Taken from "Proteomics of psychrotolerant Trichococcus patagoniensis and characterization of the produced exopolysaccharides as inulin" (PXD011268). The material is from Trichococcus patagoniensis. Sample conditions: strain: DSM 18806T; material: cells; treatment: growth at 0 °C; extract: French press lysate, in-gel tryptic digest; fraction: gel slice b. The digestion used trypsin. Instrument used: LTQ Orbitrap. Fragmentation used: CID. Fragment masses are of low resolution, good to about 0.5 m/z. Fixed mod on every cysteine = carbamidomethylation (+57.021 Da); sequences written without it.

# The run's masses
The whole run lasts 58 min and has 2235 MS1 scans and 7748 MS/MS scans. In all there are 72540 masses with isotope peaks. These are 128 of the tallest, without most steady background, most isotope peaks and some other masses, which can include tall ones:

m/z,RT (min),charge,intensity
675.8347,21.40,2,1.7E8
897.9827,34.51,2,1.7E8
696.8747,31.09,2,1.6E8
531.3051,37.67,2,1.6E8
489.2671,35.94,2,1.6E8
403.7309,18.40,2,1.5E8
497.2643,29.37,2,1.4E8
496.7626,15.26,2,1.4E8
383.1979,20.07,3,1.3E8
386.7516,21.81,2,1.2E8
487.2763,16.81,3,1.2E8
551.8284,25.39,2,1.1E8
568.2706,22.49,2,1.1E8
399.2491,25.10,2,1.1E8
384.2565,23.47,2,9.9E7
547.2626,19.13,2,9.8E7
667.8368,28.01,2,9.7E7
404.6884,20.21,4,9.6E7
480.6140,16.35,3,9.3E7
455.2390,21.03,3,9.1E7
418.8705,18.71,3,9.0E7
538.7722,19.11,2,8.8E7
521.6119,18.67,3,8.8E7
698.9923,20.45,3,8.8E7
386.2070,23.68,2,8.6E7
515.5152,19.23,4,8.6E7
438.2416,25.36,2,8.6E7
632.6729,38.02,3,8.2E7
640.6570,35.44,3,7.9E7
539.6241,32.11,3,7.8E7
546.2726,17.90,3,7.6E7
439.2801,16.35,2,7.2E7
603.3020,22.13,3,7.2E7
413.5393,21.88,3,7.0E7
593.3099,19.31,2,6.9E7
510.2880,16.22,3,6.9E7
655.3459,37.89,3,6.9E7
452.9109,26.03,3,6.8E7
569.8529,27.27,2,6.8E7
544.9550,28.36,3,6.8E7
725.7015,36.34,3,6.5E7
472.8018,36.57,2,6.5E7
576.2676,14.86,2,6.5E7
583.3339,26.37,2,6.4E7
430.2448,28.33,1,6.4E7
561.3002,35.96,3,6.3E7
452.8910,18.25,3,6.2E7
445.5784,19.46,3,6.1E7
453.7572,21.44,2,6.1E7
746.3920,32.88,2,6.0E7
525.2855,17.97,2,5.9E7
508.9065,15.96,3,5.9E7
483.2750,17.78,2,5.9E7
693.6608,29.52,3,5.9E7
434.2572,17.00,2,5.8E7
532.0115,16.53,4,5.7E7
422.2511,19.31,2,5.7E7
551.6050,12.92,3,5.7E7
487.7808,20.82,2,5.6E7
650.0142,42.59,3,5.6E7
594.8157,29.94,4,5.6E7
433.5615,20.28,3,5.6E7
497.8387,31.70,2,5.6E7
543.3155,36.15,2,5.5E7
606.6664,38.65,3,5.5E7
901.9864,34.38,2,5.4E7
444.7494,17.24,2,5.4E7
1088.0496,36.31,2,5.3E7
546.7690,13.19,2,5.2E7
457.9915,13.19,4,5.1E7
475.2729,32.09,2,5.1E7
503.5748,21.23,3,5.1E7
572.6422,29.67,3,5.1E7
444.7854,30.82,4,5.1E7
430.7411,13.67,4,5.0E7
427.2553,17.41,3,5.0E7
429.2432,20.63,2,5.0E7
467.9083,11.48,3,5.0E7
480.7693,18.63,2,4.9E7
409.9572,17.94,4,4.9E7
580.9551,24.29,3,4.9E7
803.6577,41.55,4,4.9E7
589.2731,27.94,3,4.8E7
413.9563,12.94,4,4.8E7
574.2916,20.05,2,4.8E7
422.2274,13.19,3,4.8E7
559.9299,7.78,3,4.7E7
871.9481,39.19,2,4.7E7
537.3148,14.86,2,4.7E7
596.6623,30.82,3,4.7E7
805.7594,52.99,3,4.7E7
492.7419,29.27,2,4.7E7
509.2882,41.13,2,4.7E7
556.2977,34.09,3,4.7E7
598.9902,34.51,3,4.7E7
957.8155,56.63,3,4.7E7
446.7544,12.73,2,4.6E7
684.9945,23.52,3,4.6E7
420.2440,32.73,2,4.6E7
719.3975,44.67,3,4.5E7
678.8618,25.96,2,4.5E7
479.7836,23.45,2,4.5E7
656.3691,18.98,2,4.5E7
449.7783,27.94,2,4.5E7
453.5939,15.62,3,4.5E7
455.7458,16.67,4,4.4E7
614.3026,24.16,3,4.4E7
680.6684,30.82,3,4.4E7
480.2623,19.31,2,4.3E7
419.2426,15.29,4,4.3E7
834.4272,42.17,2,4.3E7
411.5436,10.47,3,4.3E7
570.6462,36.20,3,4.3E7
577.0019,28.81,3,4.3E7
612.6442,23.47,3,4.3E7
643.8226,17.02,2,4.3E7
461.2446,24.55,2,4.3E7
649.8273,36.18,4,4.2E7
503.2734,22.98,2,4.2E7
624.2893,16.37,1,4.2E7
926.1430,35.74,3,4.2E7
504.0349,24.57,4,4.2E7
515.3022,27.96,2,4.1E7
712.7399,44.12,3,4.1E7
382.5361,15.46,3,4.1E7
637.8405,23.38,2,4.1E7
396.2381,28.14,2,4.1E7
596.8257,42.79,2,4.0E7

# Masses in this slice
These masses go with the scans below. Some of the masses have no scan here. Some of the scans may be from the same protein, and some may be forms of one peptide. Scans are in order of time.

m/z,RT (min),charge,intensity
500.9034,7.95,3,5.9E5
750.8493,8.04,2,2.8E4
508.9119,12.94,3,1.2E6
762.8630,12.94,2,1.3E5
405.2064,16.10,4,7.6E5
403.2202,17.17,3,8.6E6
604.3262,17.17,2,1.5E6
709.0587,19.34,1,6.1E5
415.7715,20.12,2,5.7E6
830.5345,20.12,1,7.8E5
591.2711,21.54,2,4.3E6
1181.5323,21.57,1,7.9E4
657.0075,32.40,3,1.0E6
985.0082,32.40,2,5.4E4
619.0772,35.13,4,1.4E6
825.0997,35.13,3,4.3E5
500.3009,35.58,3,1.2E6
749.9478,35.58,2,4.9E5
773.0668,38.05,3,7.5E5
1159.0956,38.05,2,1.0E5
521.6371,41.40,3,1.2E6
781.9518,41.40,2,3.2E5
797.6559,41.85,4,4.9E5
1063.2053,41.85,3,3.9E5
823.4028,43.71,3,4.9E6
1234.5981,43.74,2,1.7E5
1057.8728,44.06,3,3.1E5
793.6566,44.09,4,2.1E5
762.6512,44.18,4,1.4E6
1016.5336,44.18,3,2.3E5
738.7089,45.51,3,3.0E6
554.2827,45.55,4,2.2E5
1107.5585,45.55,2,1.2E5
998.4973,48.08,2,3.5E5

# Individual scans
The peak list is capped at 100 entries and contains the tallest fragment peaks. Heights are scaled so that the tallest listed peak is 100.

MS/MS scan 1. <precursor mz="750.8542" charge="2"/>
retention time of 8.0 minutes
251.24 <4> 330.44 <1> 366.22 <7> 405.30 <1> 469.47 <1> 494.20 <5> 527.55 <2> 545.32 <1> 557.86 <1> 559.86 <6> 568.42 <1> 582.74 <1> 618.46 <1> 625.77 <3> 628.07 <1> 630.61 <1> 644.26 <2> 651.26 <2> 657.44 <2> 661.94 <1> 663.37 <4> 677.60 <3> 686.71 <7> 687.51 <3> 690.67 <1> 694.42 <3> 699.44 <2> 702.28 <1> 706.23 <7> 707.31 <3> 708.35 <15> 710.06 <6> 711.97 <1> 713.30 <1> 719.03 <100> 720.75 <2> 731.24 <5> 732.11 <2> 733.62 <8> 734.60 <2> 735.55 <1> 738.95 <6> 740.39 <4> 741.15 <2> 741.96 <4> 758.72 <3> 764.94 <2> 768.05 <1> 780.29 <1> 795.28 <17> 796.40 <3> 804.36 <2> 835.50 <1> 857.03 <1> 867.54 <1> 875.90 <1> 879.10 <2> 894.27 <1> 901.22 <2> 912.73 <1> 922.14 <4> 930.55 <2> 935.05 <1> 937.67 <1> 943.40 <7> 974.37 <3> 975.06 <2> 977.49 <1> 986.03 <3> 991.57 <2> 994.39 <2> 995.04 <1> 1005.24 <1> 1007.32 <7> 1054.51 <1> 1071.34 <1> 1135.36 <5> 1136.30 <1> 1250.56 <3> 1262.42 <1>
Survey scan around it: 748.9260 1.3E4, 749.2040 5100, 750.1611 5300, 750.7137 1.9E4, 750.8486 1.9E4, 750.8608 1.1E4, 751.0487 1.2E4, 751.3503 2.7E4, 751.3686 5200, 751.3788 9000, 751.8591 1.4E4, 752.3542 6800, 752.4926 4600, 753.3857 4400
Proposed peptide: IHDQPDPTKM(ox)M(ox)R
Confidence: 99%
From: Ribonuclease R (rnr, A0A2T5IN73)
Peak annotations:
251.24 b2
366.22 b3
494.20 b4
625.77 y10++
694.42 y11++
706.23 b6
707.31 b6 13C
741.96 parent-H2O++
795.28 y6
796.40 y6 13C
1007.32 y8
1135.36 y9
1136.30 y9 13C
1250.56 y10

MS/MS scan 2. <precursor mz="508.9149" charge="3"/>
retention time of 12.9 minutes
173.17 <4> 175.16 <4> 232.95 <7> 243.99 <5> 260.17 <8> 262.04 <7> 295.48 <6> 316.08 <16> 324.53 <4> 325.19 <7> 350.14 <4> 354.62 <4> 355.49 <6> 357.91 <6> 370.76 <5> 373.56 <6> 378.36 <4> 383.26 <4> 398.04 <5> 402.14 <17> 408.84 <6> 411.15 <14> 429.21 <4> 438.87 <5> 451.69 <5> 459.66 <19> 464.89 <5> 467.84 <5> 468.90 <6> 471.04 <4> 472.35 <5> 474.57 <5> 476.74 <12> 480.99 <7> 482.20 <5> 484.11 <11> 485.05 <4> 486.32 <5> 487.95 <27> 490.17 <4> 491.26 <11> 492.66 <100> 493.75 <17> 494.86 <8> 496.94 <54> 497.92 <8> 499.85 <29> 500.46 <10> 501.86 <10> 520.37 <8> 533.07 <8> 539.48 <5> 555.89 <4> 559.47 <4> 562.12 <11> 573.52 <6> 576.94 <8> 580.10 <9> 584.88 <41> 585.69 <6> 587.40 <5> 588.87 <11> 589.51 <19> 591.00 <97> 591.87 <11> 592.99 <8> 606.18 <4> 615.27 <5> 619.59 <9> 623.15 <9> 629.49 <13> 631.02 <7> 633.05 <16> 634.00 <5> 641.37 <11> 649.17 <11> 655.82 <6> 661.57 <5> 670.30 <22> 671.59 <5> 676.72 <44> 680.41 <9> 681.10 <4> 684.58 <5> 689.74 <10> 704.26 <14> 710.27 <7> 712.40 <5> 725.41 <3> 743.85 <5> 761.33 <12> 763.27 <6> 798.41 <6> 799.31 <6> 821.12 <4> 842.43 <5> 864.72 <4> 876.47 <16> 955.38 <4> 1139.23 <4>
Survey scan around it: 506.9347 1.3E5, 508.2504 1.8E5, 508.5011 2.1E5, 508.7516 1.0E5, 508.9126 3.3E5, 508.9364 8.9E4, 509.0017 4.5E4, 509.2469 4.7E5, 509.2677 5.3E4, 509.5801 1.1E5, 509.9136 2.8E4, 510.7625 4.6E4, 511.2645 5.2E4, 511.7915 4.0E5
Proposed peptide: GKTGSAM(ox)DGDTVELK
Confidence: 99%
From: Ribonuclease R (rnr, A0A2T5IN73)
Peak annotations:
260.17 y2
316.08 b7-H2O++ or a4
325.19 b7++
402.14 b9-H2O++
411.15 b9++
459.66 b10-H2O++
484.11 b6-H2O or y14-H2O+++
589.51 y5
591.00 y11++
619.59 y12++
633.05 b13++
649.17 b7
670.30 y13++
689.74 b14++
704.26 y6
761.33 y7
821.12 b9
876.47 y8

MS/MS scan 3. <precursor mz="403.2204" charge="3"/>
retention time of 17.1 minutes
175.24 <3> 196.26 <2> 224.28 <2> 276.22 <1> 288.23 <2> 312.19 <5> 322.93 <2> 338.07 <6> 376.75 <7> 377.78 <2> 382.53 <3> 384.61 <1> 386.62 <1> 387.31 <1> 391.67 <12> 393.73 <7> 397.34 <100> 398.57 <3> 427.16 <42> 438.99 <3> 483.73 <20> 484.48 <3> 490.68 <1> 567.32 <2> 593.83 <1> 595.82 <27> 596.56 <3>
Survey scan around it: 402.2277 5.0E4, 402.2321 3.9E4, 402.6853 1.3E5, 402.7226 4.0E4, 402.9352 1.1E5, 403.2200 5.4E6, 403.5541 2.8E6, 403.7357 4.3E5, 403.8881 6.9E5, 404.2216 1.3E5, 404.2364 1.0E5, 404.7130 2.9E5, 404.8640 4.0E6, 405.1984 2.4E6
Proposed peptide: QLLTEREYR
Confidence: 99%
From: DNA-directed RNA polymerase subunit beta' (rpoC, A0A2T5IJC0)
Peak annotations:
175.24 y1
224.28 b2-H2O
312.19 y4++
376.75 y5++
397.34 parent-H2O+++
427.16 y6++
483.73 y7++

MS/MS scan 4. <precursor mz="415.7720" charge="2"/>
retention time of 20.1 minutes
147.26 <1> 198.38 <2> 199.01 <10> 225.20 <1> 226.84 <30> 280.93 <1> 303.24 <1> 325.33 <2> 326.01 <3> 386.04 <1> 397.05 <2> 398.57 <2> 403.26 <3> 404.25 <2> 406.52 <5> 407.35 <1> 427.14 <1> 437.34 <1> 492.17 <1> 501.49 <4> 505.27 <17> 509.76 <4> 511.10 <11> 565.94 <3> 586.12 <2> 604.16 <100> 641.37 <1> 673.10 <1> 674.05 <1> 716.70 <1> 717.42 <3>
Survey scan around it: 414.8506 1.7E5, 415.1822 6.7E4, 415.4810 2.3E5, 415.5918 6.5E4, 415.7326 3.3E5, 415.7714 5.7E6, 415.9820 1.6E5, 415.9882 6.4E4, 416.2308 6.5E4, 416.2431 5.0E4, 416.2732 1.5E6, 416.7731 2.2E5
Proposed peptide: LLVTTVGK
Confidence: 99%
From: DNA-directed RNA polymerase subunit beta' (rpoC, A0A2T5IJC0)
Peak annotations:
199.01 a2
226.84 b2
326.01 b3
505.27 y5
604.16 y6
717.42 y7

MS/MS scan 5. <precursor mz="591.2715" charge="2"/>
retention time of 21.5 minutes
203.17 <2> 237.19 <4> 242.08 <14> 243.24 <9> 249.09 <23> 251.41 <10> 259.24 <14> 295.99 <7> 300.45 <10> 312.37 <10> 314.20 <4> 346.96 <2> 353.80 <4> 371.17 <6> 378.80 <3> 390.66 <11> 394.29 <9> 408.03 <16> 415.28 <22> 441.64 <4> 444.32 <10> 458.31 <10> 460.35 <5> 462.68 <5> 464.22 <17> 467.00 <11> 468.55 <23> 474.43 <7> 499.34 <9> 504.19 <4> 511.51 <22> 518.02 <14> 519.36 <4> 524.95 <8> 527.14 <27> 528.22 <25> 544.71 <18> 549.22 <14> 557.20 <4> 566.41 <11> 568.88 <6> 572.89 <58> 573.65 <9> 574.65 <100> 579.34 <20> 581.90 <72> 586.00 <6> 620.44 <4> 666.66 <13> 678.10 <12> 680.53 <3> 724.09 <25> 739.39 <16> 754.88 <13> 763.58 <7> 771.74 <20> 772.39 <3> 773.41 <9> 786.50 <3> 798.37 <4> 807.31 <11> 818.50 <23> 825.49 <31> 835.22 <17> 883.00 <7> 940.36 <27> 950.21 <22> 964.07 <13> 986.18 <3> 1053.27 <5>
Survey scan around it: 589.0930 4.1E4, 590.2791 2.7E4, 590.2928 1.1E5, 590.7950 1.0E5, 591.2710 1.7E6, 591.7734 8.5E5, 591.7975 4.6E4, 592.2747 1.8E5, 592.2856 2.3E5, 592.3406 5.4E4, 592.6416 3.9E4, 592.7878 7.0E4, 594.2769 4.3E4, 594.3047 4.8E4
Proposed peptide: GAIDFESDEAK
Confidence: 99%
From: Ribonuclease R (rnr, A0A2T5IN73)
Peak annotations:
242.08 b3
504.19 b5
549.22 y5
581.90 parent-H2O++
807.31 y7-H2O or a8
825.49 y7
835.22 b8
940.36 y8

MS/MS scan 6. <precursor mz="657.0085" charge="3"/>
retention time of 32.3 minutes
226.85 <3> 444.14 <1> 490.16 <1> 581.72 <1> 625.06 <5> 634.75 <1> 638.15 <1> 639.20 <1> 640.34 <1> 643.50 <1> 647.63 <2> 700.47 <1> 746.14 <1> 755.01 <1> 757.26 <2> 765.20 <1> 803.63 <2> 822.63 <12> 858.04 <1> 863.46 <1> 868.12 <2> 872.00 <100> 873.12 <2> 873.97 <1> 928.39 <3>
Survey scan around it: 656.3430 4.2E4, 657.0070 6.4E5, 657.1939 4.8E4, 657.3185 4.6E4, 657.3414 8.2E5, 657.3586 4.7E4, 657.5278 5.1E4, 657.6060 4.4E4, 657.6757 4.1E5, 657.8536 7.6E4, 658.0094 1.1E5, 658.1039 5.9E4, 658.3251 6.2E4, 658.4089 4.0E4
Proposed peptide: IIVDENGHPLDIYVTDR
Confidence: 90%
From: Ribonuclease R (rnr, A0A2T5IN73)
Peak annotations:
822.63 y14++
872.00 y15++
928.39 y16++

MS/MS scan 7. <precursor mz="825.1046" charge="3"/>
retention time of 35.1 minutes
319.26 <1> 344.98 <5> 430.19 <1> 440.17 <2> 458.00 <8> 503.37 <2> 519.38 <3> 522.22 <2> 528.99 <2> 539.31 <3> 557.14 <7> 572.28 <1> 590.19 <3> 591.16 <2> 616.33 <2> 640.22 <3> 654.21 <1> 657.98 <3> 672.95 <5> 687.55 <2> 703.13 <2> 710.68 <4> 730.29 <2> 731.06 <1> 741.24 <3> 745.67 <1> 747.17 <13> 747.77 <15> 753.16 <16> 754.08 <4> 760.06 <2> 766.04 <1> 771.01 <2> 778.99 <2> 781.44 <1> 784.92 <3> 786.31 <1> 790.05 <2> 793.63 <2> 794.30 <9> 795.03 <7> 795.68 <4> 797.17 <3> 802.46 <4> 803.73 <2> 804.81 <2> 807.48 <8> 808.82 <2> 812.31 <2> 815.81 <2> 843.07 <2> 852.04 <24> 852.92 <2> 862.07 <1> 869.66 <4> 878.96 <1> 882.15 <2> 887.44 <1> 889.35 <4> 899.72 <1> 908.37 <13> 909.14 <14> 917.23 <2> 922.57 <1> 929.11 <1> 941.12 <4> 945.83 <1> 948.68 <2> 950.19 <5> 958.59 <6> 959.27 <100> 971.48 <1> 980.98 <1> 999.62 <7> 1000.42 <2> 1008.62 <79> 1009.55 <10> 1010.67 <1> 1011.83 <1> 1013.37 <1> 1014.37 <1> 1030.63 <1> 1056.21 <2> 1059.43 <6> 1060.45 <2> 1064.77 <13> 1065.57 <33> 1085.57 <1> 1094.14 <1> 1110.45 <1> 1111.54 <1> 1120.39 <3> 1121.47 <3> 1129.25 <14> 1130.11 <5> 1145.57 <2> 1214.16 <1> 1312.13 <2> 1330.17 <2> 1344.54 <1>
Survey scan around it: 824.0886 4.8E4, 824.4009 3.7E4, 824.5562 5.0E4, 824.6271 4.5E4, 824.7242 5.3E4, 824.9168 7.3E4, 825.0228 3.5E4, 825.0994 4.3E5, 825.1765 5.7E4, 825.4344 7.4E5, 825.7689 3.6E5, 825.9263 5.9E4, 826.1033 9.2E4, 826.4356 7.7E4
Proposed peptide: SEQIVTIDGADAKDLDDAISLKR
Confidence: 99%
From: Ribonuclease R (rnr, A0A2T5IN73)
Peak annotations:
344.98 b3
458.00 b4
557.14 b5
640.22 b6-H2O
730.29 y13++
747.17 y21-H2O+++
753.16 b7-H2O or y21+++
794.30 y15++
802.46 y7
852.04 y16++
908.37 y17++
959.27 y18++
1008.62 y19++
1065.57 y20++
1129.25 y21++ or b11

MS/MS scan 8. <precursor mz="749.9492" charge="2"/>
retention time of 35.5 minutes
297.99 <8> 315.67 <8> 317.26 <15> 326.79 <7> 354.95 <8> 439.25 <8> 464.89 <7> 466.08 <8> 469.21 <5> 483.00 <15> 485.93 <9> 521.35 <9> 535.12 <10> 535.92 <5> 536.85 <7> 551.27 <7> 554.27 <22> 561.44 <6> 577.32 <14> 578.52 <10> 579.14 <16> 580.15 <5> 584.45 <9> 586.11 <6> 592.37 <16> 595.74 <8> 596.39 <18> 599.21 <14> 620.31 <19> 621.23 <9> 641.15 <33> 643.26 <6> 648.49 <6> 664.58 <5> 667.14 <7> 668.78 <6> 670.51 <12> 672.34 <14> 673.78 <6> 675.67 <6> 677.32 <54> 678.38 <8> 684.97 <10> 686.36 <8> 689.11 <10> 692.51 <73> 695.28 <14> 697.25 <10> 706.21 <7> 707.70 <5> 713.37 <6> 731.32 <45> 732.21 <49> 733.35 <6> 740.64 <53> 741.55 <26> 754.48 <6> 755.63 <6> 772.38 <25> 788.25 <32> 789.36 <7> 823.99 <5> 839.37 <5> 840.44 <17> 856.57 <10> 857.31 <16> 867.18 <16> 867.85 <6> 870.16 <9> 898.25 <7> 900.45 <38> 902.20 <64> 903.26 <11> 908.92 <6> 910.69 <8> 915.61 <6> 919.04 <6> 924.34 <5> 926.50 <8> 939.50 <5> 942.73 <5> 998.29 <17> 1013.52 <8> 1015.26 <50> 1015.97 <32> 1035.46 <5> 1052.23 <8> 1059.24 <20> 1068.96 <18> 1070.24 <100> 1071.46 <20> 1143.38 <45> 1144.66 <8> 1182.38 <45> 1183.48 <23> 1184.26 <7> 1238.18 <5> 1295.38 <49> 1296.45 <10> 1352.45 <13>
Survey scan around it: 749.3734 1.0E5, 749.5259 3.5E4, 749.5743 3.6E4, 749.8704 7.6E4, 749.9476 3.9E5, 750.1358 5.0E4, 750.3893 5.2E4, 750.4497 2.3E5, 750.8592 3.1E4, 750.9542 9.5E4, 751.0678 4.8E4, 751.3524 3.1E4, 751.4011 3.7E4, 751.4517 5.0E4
Proposed peptide: DSLLGLKENVIIGK
Confidence: 99%
From: DNA-directed RNA polymerase subunit beta' (rpoC, A0A2T5IJC0)
Peak annotations:
297.99 b3-H2O
485.93 b5
592.37 y11++
599.21 b6
643.26 y6
692.51 y13++
740.64 parent-H2O++
772.38 y7
900.45 y8
1013.52 y9
1070.24 y10
1182.38 b11
1295.38 b12
1352.45 b13

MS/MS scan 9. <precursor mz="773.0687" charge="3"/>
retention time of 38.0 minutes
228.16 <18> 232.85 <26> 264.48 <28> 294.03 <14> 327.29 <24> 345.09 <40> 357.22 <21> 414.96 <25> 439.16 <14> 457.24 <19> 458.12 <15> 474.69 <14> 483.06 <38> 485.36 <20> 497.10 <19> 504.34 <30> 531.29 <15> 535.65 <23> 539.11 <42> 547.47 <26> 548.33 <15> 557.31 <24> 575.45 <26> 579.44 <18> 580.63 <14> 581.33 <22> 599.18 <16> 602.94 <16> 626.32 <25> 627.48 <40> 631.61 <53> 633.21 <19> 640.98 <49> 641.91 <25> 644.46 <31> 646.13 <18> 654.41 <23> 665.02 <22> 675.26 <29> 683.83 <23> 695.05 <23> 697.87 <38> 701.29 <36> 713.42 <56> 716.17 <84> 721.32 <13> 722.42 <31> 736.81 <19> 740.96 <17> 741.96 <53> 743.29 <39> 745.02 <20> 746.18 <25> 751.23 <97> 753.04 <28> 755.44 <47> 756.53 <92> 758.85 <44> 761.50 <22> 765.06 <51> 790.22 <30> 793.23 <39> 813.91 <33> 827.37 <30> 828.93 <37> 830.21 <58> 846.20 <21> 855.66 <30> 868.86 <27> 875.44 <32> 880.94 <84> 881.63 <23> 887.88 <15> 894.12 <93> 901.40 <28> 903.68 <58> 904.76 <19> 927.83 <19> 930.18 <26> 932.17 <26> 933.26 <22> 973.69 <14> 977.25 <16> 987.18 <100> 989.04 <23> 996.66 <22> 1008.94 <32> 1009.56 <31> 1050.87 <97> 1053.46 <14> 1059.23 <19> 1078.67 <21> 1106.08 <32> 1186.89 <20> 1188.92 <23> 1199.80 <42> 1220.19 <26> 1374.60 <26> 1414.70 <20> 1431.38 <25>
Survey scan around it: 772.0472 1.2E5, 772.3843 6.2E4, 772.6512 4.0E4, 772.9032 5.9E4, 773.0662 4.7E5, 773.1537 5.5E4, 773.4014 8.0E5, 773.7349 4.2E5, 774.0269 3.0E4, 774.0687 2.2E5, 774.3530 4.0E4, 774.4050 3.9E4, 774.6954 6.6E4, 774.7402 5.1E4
Against scan 7, this peptide measures about 156.11 Da lighter. The peaks in common include scan 7's b3 and b5. Moved by the same mass, divided by the ion's charge: that scan's y15++ to 716.17 (y14++ here), y17++ to 830.21 (y16++ here), y18++ to 880.94 (y17++ here), y20++ to 987.18 (y19++ here).
Proposed peptide: SEQIVTIDGADAKDLDDAISLK
Confidence: 99%
From: Ribonuclease R (rnr, A0A2T5IN73)
Peak annotations:
345.09 b3
531.29 y5
557.31 b5
665.02 b13++
701.29 y20+++
716.17 y14++
722.42 b14++
761.50 y7
830.21 y16++
880.94 y17++
894.12 b17++
987.18 y19++
1050.87 y20++
1374.60 y13

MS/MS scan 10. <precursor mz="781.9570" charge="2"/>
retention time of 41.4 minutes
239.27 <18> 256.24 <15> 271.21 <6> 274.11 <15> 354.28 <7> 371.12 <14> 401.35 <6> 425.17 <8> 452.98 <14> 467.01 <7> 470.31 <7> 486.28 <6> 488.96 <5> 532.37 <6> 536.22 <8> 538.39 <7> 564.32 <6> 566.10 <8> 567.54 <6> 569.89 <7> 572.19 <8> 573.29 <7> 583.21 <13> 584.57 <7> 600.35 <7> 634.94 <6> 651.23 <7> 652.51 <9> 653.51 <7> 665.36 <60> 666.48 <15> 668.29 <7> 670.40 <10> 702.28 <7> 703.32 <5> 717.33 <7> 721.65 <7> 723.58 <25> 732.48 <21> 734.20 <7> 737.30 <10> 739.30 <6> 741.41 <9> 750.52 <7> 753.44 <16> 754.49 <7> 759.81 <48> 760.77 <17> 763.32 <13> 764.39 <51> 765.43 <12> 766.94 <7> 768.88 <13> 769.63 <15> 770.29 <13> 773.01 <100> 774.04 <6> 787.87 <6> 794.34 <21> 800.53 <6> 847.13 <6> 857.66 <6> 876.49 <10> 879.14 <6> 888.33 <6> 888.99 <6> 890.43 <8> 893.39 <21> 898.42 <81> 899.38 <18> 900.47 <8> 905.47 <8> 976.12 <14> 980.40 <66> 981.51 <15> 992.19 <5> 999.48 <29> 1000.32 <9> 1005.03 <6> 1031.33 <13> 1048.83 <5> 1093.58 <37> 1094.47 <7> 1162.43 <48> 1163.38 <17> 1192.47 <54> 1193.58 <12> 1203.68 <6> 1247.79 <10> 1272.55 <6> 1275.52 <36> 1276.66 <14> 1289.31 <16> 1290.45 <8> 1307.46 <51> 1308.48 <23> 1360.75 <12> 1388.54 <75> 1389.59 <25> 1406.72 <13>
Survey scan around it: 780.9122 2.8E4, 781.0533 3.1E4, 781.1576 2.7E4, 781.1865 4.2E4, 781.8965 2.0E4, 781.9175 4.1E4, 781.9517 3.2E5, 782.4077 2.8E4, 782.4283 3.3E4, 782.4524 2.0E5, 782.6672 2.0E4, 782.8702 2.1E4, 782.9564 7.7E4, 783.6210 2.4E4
Proposed peptide: VRDVLSVETYLLR
Confidence: 99%
From: DNA-directed RNA polymerase subunit beta' (rpoC, A0A2T5IJC0)
Peak annotations:
256.24 b2
371.12 b3
401.35 y3
452.98 b4-NH3
470.31 b4
564.32 y4
566.10 b5-NH3
583.21 b5
665.36 y5
666.48 y5 13C
670.40 b6
732.48 y12++
773.01 parent-H2O++
794.34 y6
893.39 y7
898.42 b8
899.38 b8 13C
980.40 y8
999.48 b9
1000.32 b9 13C
1093.58 y9
1094.47 y9 13C
1162.43 b10
1163.38 b10 13C
1192.47 y10
1193.58 y10 13C
1275.52 b11
1276.66 b11 13C
1307.46 y11
1308.48 y11 13C
1388.54 b12
1389.59 b12 13C

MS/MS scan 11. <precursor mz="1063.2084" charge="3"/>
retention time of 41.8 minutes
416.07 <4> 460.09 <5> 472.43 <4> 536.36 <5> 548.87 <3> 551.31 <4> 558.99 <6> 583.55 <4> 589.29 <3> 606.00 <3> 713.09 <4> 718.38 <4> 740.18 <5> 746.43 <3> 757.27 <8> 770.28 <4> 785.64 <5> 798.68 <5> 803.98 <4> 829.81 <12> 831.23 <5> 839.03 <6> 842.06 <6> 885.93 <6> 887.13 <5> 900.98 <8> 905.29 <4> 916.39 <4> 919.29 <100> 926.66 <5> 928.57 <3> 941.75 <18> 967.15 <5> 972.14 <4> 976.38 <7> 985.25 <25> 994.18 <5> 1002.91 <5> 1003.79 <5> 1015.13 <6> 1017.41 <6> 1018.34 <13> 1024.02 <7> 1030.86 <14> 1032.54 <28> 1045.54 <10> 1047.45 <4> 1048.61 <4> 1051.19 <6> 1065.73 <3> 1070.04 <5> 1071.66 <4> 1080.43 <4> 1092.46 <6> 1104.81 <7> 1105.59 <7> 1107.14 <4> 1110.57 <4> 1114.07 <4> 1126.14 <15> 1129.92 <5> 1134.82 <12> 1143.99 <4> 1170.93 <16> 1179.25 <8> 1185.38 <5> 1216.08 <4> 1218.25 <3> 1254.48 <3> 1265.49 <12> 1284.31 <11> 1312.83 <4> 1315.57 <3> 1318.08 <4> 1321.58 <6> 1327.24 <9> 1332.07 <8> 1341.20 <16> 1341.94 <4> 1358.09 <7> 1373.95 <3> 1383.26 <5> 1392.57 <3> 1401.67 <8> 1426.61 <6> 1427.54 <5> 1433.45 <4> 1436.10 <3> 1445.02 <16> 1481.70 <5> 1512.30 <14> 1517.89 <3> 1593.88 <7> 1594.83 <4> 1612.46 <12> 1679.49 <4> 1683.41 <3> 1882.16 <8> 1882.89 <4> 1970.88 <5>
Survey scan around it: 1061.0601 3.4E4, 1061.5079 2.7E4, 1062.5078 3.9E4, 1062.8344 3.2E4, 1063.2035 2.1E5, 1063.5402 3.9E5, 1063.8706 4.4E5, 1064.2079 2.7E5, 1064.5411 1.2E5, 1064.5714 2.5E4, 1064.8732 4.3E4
Proposed peptide: NLATGSNVEVGEAVGTIAAQSIGEPGTQLTM(ox)R
Confidence: 90%
From: DNA-directed RNA polymerase subunit beta' (rpoC, A0A2T5IJC0)
Peak annotations:
740.18 b8-NH3
757.27 b8
919.29 y8
941.75 b20++
985.25 b10 or b21++
1126.14 b24-H2O++
1134.82 b24++
1216.08 y24++
1265.49 y25++
1341.20 b14
1445.02 y29++
1612.46 b17
1882.89 b20

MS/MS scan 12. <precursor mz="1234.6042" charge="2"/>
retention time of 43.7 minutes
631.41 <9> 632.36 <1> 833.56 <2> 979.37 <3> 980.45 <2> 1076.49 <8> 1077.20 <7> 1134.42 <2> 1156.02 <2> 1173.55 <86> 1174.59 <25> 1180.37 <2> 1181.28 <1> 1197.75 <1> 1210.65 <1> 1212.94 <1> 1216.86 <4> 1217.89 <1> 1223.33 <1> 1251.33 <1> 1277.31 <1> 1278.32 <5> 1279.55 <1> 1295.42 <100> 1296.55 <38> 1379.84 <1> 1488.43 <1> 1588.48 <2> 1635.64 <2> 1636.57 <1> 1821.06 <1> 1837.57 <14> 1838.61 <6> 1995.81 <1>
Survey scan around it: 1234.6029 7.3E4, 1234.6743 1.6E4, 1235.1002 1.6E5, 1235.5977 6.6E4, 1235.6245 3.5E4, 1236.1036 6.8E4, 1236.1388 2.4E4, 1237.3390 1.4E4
Proposed peptide: SNDRGFGFVTVDPNESDLFVPR
Confidence: 90%
From: Ribonuclease R (rnr, A0A2T5IN73)
Peak annotations:
631.41 y5
632.36 y5 13C
833.56 y7
1076.49 y9
1173.55 y10
1174.59 y10 13C
1278.32 b12-NH3
1295.42 b12
1296.55 b12 13C
1635.64 b15
1636.57 b15 13C
1837.57 b17
1838.61 b17 13C

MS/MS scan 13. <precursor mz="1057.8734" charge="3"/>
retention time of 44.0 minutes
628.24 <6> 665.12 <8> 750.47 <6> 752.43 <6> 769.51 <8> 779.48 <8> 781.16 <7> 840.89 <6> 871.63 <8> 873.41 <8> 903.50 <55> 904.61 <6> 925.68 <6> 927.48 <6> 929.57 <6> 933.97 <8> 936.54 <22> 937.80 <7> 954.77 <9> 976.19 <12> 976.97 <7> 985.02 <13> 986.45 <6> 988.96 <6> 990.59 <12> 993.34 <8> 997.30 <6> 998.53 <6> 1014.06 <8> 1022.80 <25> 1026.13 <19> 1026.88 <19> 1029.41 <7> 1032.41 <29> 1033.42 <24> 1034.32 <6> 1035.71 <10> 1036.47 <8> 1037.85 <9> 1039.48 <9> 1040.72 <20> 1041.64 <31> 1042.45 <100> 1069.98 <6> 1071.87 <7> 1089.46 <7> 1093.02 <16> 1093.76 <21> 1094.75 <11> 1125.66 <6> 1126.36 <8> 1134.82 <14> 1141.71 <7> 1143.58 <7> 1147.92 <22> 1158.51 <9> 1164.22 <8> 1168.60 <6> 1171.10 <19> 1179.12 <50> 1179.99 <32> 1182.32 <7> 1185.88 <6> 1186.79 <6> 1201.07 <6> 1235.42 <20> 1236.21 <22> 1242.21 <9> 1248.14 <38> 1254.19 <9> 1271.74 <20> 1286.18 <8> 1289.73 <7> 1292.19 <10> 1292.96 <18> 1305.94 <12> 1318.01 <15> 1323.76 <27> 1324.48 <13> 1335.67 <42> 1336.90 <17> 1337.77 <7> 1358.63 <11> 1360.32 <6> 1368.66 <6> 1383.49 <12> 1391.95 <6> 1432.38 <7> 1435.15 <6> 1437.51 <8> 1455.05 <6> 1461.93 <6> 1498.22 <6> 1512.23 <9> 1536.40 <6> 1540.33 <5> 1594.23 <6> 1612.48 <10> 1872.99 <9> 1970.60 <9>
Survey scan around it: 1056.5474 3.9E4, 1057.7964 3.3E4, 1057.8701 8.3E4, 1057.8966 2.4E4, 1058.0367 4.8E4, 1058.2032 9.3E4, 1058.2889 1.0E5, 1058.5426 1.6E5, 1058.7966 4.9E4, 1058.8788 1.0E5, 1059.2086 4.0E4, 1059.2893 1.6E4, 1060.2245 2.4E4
Proposed peptide: NLATGSNVEVGEAVGTIAAQSIGEPGTQLTMR
Confidence: 90%
From: DNA-directed RNA polymerase subunit beta' (rpoC, A0A2T5IJC0)
Peak annotations:
750.47 b16++
903.50 y8
904.61 y8 13C
1032.41 y9
1033.42 y9 13C
1041.64 b22++
1042.45 b11
1089.46 y10
1289.73 y12
1324.48 b14-NH3
1358.63 y27++
1383.49 b29++

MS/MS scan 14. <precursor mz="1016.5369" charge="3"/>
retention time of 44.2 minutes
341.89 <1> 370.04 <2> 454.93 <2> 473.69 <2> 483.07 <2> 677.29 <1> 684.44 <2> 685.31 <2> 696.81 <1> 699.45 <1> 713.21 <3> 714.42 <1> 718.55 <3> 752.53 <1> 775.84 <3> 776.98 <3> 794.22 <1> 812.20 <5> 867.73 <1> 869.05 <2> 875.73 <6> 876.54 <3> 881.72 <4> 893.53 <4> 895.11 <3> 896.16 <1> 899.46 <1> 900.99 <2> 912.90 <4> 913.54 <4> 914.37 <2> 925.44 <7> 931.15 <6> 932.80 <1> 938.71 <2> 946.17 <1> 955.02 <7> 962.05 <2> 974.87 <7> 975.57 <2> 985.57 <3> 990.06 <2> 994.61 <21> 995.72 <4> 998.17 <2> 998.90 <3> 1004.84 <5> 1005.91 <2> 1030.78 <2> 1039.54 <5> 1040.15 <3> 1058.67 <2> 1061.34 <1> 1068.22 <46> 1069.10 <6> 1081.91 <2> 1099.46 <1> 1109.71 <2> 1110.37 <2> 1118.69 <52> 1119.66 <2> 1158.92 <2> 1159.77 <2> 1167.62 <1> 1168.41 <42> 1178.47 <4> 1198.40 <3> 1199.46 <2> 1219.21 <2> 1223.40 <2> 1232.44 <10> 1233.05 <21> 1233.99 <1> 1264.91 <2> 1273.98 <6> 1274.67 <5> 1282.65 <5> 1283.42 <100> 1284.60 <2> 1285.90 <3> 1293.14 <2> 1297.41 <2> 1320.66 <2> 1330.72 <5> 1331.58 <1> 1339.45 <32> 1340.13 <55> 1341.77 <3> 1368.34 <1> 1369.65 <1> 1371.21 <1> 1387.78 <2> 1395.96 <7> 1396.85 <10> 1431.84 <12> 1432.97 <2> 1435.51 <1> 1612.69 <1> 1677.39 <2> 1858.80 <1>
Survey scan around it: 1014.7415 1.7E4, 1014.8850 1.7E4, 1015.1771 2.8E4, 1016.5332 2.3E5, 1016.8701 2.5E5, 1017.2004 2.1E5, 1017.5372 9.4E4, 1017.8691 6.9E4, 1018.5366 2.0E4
Proposed peptide: GQAIITEVTGEVVSIDESASDRSKEVTVK
Confidence: 99%
From: DNA-directed RNA polymerase subunit beta' (rpoC, A0A2T5IJC0)
Peak annotations:
370.04 b4
713.21 b7
718.55 y13++
775.84 y14++
913.54 b9
914.37 b9 13C
955.02 y27+++
974.87 y18++
1039.54 y19++
1068.22 y20++
1109.71 y21-H2O++
1118.69 y21++
1168.41 y22++
1233.05 y23++
1283.42 y24++
1330.72 y25-H2O++
1340.13 y25++
1431.84 y27++

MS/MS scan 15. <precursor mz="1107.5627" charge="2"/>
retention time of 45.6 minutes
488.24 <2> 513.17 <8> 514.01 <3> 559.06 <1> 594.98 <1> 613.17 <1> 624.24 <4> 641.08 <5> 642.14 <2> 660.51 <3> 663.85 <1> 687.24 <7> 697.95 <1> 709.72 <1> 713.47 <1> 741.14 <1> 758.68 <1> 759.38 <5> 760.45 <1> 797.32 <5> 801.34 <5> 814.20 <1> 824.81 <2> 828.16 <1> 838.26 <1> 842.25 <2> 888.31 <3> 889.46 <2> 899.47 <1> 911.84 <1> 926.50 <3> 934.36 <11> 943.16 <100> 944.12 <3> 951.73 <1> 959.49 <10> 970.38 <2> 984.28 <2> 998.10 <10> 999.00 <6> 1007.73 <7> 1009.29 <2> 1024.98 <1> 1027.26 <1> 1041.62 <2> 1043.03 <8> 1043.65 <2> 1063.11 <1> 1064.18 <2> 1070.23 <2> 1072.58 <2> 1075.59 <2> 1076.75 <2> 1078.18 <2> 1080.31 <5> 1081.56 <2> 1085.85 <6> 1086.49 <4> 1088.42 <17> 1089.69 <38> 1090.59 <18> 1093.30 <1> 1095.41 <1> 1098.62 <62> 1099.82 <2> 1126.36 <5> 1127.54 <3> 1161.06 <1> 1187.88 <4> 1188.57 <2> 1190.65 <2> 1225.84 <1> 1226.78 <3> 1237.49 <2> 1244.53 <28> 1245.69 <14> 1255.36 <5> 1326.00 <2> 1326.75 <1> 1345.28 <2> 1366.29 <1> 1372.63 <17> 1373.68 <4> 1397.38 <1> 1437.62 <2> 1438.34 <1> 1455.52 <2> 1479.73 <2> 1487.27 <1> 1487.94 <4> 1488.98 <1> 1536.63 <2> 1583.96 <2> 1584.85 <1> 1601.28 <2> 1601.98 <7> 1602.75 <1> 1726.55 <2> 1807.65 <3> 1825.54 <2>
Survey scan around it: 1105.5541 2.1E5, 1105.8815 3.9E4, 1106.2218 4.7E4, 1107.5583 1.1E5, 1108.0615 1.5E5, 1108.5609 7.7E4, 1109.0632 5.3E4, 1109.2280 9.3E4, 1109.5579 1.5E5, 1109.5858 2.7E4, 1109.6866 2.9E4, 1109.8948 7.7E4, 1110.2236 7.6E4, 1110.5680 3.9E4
Proposed peptide: EAEPWNDKGVEAEVTAVLTR
Confidence: 99%
From: Ribonuclease R (rnr, A0A2T5IN73)
Peak annotations:
759.38 y7
760.45 y7 13C
801.34 y15++
842.25 b7
888.31 y8
889.46 y8 13C
934.36 y17-H2O++ or y17-NH3++
943.16 y17++
959.49 y9
1043.03 y19++
1088.42 y10
1098.62 parent-H2O++
1126.36 b10
1127.54 b10 13C
1244.53 y12
1245.69 y12 13C
1255.36 b11
1372.63 y13
1373.68 y13 13C
1455.52 b13
1807.65 b17-H2O

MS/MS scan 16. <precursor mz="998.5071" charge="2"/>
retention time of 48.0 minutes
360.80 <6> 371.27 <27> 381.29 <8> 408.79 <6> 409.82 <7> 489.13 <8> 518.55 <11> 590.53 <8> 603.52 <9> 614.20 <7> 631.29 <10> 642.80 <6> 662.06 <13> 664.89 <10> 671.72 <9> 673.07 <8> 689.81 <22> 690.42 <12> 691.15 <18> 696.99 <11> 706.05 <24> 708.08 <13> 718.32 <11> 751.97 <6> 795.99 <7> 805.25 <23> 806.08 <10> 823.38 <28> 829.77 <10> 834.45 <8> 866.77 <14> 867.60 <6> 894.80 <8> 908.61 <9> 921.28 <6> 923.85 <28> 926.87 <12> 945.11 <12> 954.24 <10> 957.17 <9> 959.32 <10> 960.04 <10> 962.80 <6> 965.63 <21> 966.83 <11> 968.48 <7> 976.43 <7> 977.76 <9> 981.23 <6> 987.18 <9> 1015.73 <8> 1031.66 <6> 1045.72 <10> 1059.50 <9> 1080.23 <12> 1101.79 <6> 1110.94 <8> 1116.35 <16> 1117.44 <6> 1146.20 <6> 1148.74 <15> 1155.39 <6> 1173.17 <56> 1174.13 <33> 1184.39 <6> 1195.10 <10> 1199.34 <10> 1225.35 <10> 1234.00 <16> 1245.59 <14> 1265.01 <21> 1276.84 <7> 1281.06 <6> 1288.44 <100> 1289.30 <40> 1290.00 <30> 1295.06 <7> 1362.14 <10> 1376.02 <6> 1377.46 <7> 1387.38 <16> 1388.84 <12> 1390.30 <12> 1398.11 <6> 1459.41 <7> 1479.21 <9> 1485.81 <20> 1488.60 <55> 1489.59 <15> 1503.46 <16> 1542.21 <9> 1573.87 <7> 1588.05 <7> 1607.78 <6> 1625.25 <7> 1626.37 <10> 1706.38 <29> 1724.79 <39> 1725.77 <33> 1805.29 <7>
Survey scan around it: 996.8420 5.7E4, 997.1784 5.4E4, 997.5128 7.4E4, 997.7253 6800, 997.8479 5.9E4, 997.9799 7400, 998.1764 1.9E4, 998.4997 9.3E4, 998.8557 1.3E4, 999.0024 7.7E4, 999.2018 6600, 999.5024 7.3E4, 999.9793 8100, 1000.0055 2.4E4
Against scan 12, the neutral mass is about 472.19 Da lighter. The peaks in common include that scan's y5 and y10. Moved by the same mass: scan 12's b12 to 823.38 (b8 here).
Proposed peptide: GFGFVTVDPNESDLFVPR
Confidence: 90%
From: Ribonuclease R (rnr, A0A2T5IN73)
Peak annotations:
371.27 y3
614.20 y5-NH3
631.29 y5
690.42 b7-H2O
708.08 b7
805.25 b8-H2O
806.08 b8-H2O 13C
823.38 b8
1155.39 y10-H2O
1173.17 y10
1174.13 y10 13C
1288.44 y11
1289.30 y11 13C
1387.38 y12
1488.60 y13
1489.59 y13 13C
1607.78 b15-H2O
1724.79 b16
1725.77 b16 13C

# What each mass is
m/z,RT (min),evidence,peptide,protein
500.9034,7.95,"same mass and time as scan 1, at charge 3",IHDQPDPTKM(ox)M(ox)R,rnr
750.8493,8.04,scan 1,IHDQPDPTKM(ox)M(ox)R,rnr
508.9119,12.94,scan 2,GKTGSAM(ox)DGDTVELK,rnr
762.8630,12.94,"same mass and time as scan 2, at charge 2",GKTGSAM(ox)DGDTVELK,rnr
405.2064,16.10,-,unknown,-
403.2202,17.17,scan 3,QLLTEREYR,rpoC
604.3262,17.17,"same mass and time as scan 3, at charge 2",QLLTEREYR,rpoC
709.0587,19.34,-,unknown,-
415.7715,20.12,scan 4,LLVTTVGK,rpoC
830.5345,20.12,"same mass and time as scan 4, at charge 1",LLVTTVGK,rpoC
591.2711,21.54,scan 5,GAIDFESDEAK,rnr
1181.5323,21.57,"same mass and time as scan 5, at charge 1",GAIDFESDEAK,rnr
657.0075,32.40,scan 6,IIVDENGHPLDIYVTDR,rnr
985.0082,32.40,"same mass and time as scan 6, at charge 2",IIVDENGHPLDIYVTDR,rnr
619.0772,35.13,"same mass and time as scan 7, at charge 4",SEQIVTIDGADAKDLDDAISLKR,rnr
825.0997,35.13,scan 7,SEQIVTIDGADAKDLDDAISLKR,rnr
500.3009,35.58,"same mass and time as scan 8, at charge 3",DSLLGLKENVIIGK,rpoC
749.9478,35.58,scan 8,DSLLGLKENVIIGK,rpoC
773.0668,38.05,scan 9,SEQIVTIDGADAKDLDDAISLK,rnr
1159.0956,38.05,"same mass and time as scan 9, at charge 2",SEQIVTIDGADAKDLDDAISLK,rnr
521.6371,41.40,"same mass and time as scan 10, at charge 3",VRDVLSVETYLLR,rpoC
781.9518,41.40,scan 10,VRDVLSVETYLLR,rpoC
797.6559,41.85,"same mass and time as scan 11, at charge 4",NLATGSNVEVGEAVGTIAAQSIGEPGTQLTM(ox)R,rpoC
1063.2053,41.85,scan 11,NLATGSNVEVGEAVGTIAAQSIGEPGTQLTM(ox)R,rpoC
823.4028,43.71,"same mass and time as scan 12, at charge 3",SNDRGFGFVTVDPNESDLFVPR,rnr
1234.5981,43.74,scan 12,SNDRGFGFVTVDPNESDLFVPR,rnr
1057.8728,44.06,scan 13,NLATGSNVEVGEAVGTIAAQSIGEPGTQLTMR,rpoC
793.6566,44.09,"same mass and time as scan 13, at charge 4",NLATGSNVEVGEAVGTIAAQSIGEPGTQLTMR,rpoC
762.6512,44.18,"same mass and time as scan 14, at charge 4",GQAIITEVTGEVVSIDESASDRSKEVTVK,rpoC
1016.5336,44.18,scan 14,GQAIITEVTGEVVSIDESASDRSKEVTVK,rpoC
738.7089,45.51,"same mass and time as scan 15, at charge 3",EAEPWNDKGVEAEVTAVLTR,rnr
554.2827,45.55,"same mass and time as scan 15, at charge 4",EAEPWNDKGVEAEVTAVLTR,rnr
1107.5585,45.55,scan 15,EAEPWNDKGVEAEVTAVLTR,rnr
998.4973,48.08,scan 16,GFGFVTVDPNESDLFVPR,rnr

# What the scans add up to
- Scans 1, 2, 5, 6, 7, 9, 12, 15 and 16: 9 peptides of Ribonuclease R (rnr, A0A2T5IN73). These scans cover residues 79-115, 119-138, 266-288, 427-454 and 487-498 of its 788 residues.
- Scans 3, 4, 8, 10, 11, 13 and 14: 6 peptides of DNA-directed RNA polymerase subunit beta' (rpoC, A0A2T5IJC0). These scans cover residues 148-156, 557-564, 906-937, 967-995, 1038-1050 and 1157-1170 of its 1214 residues.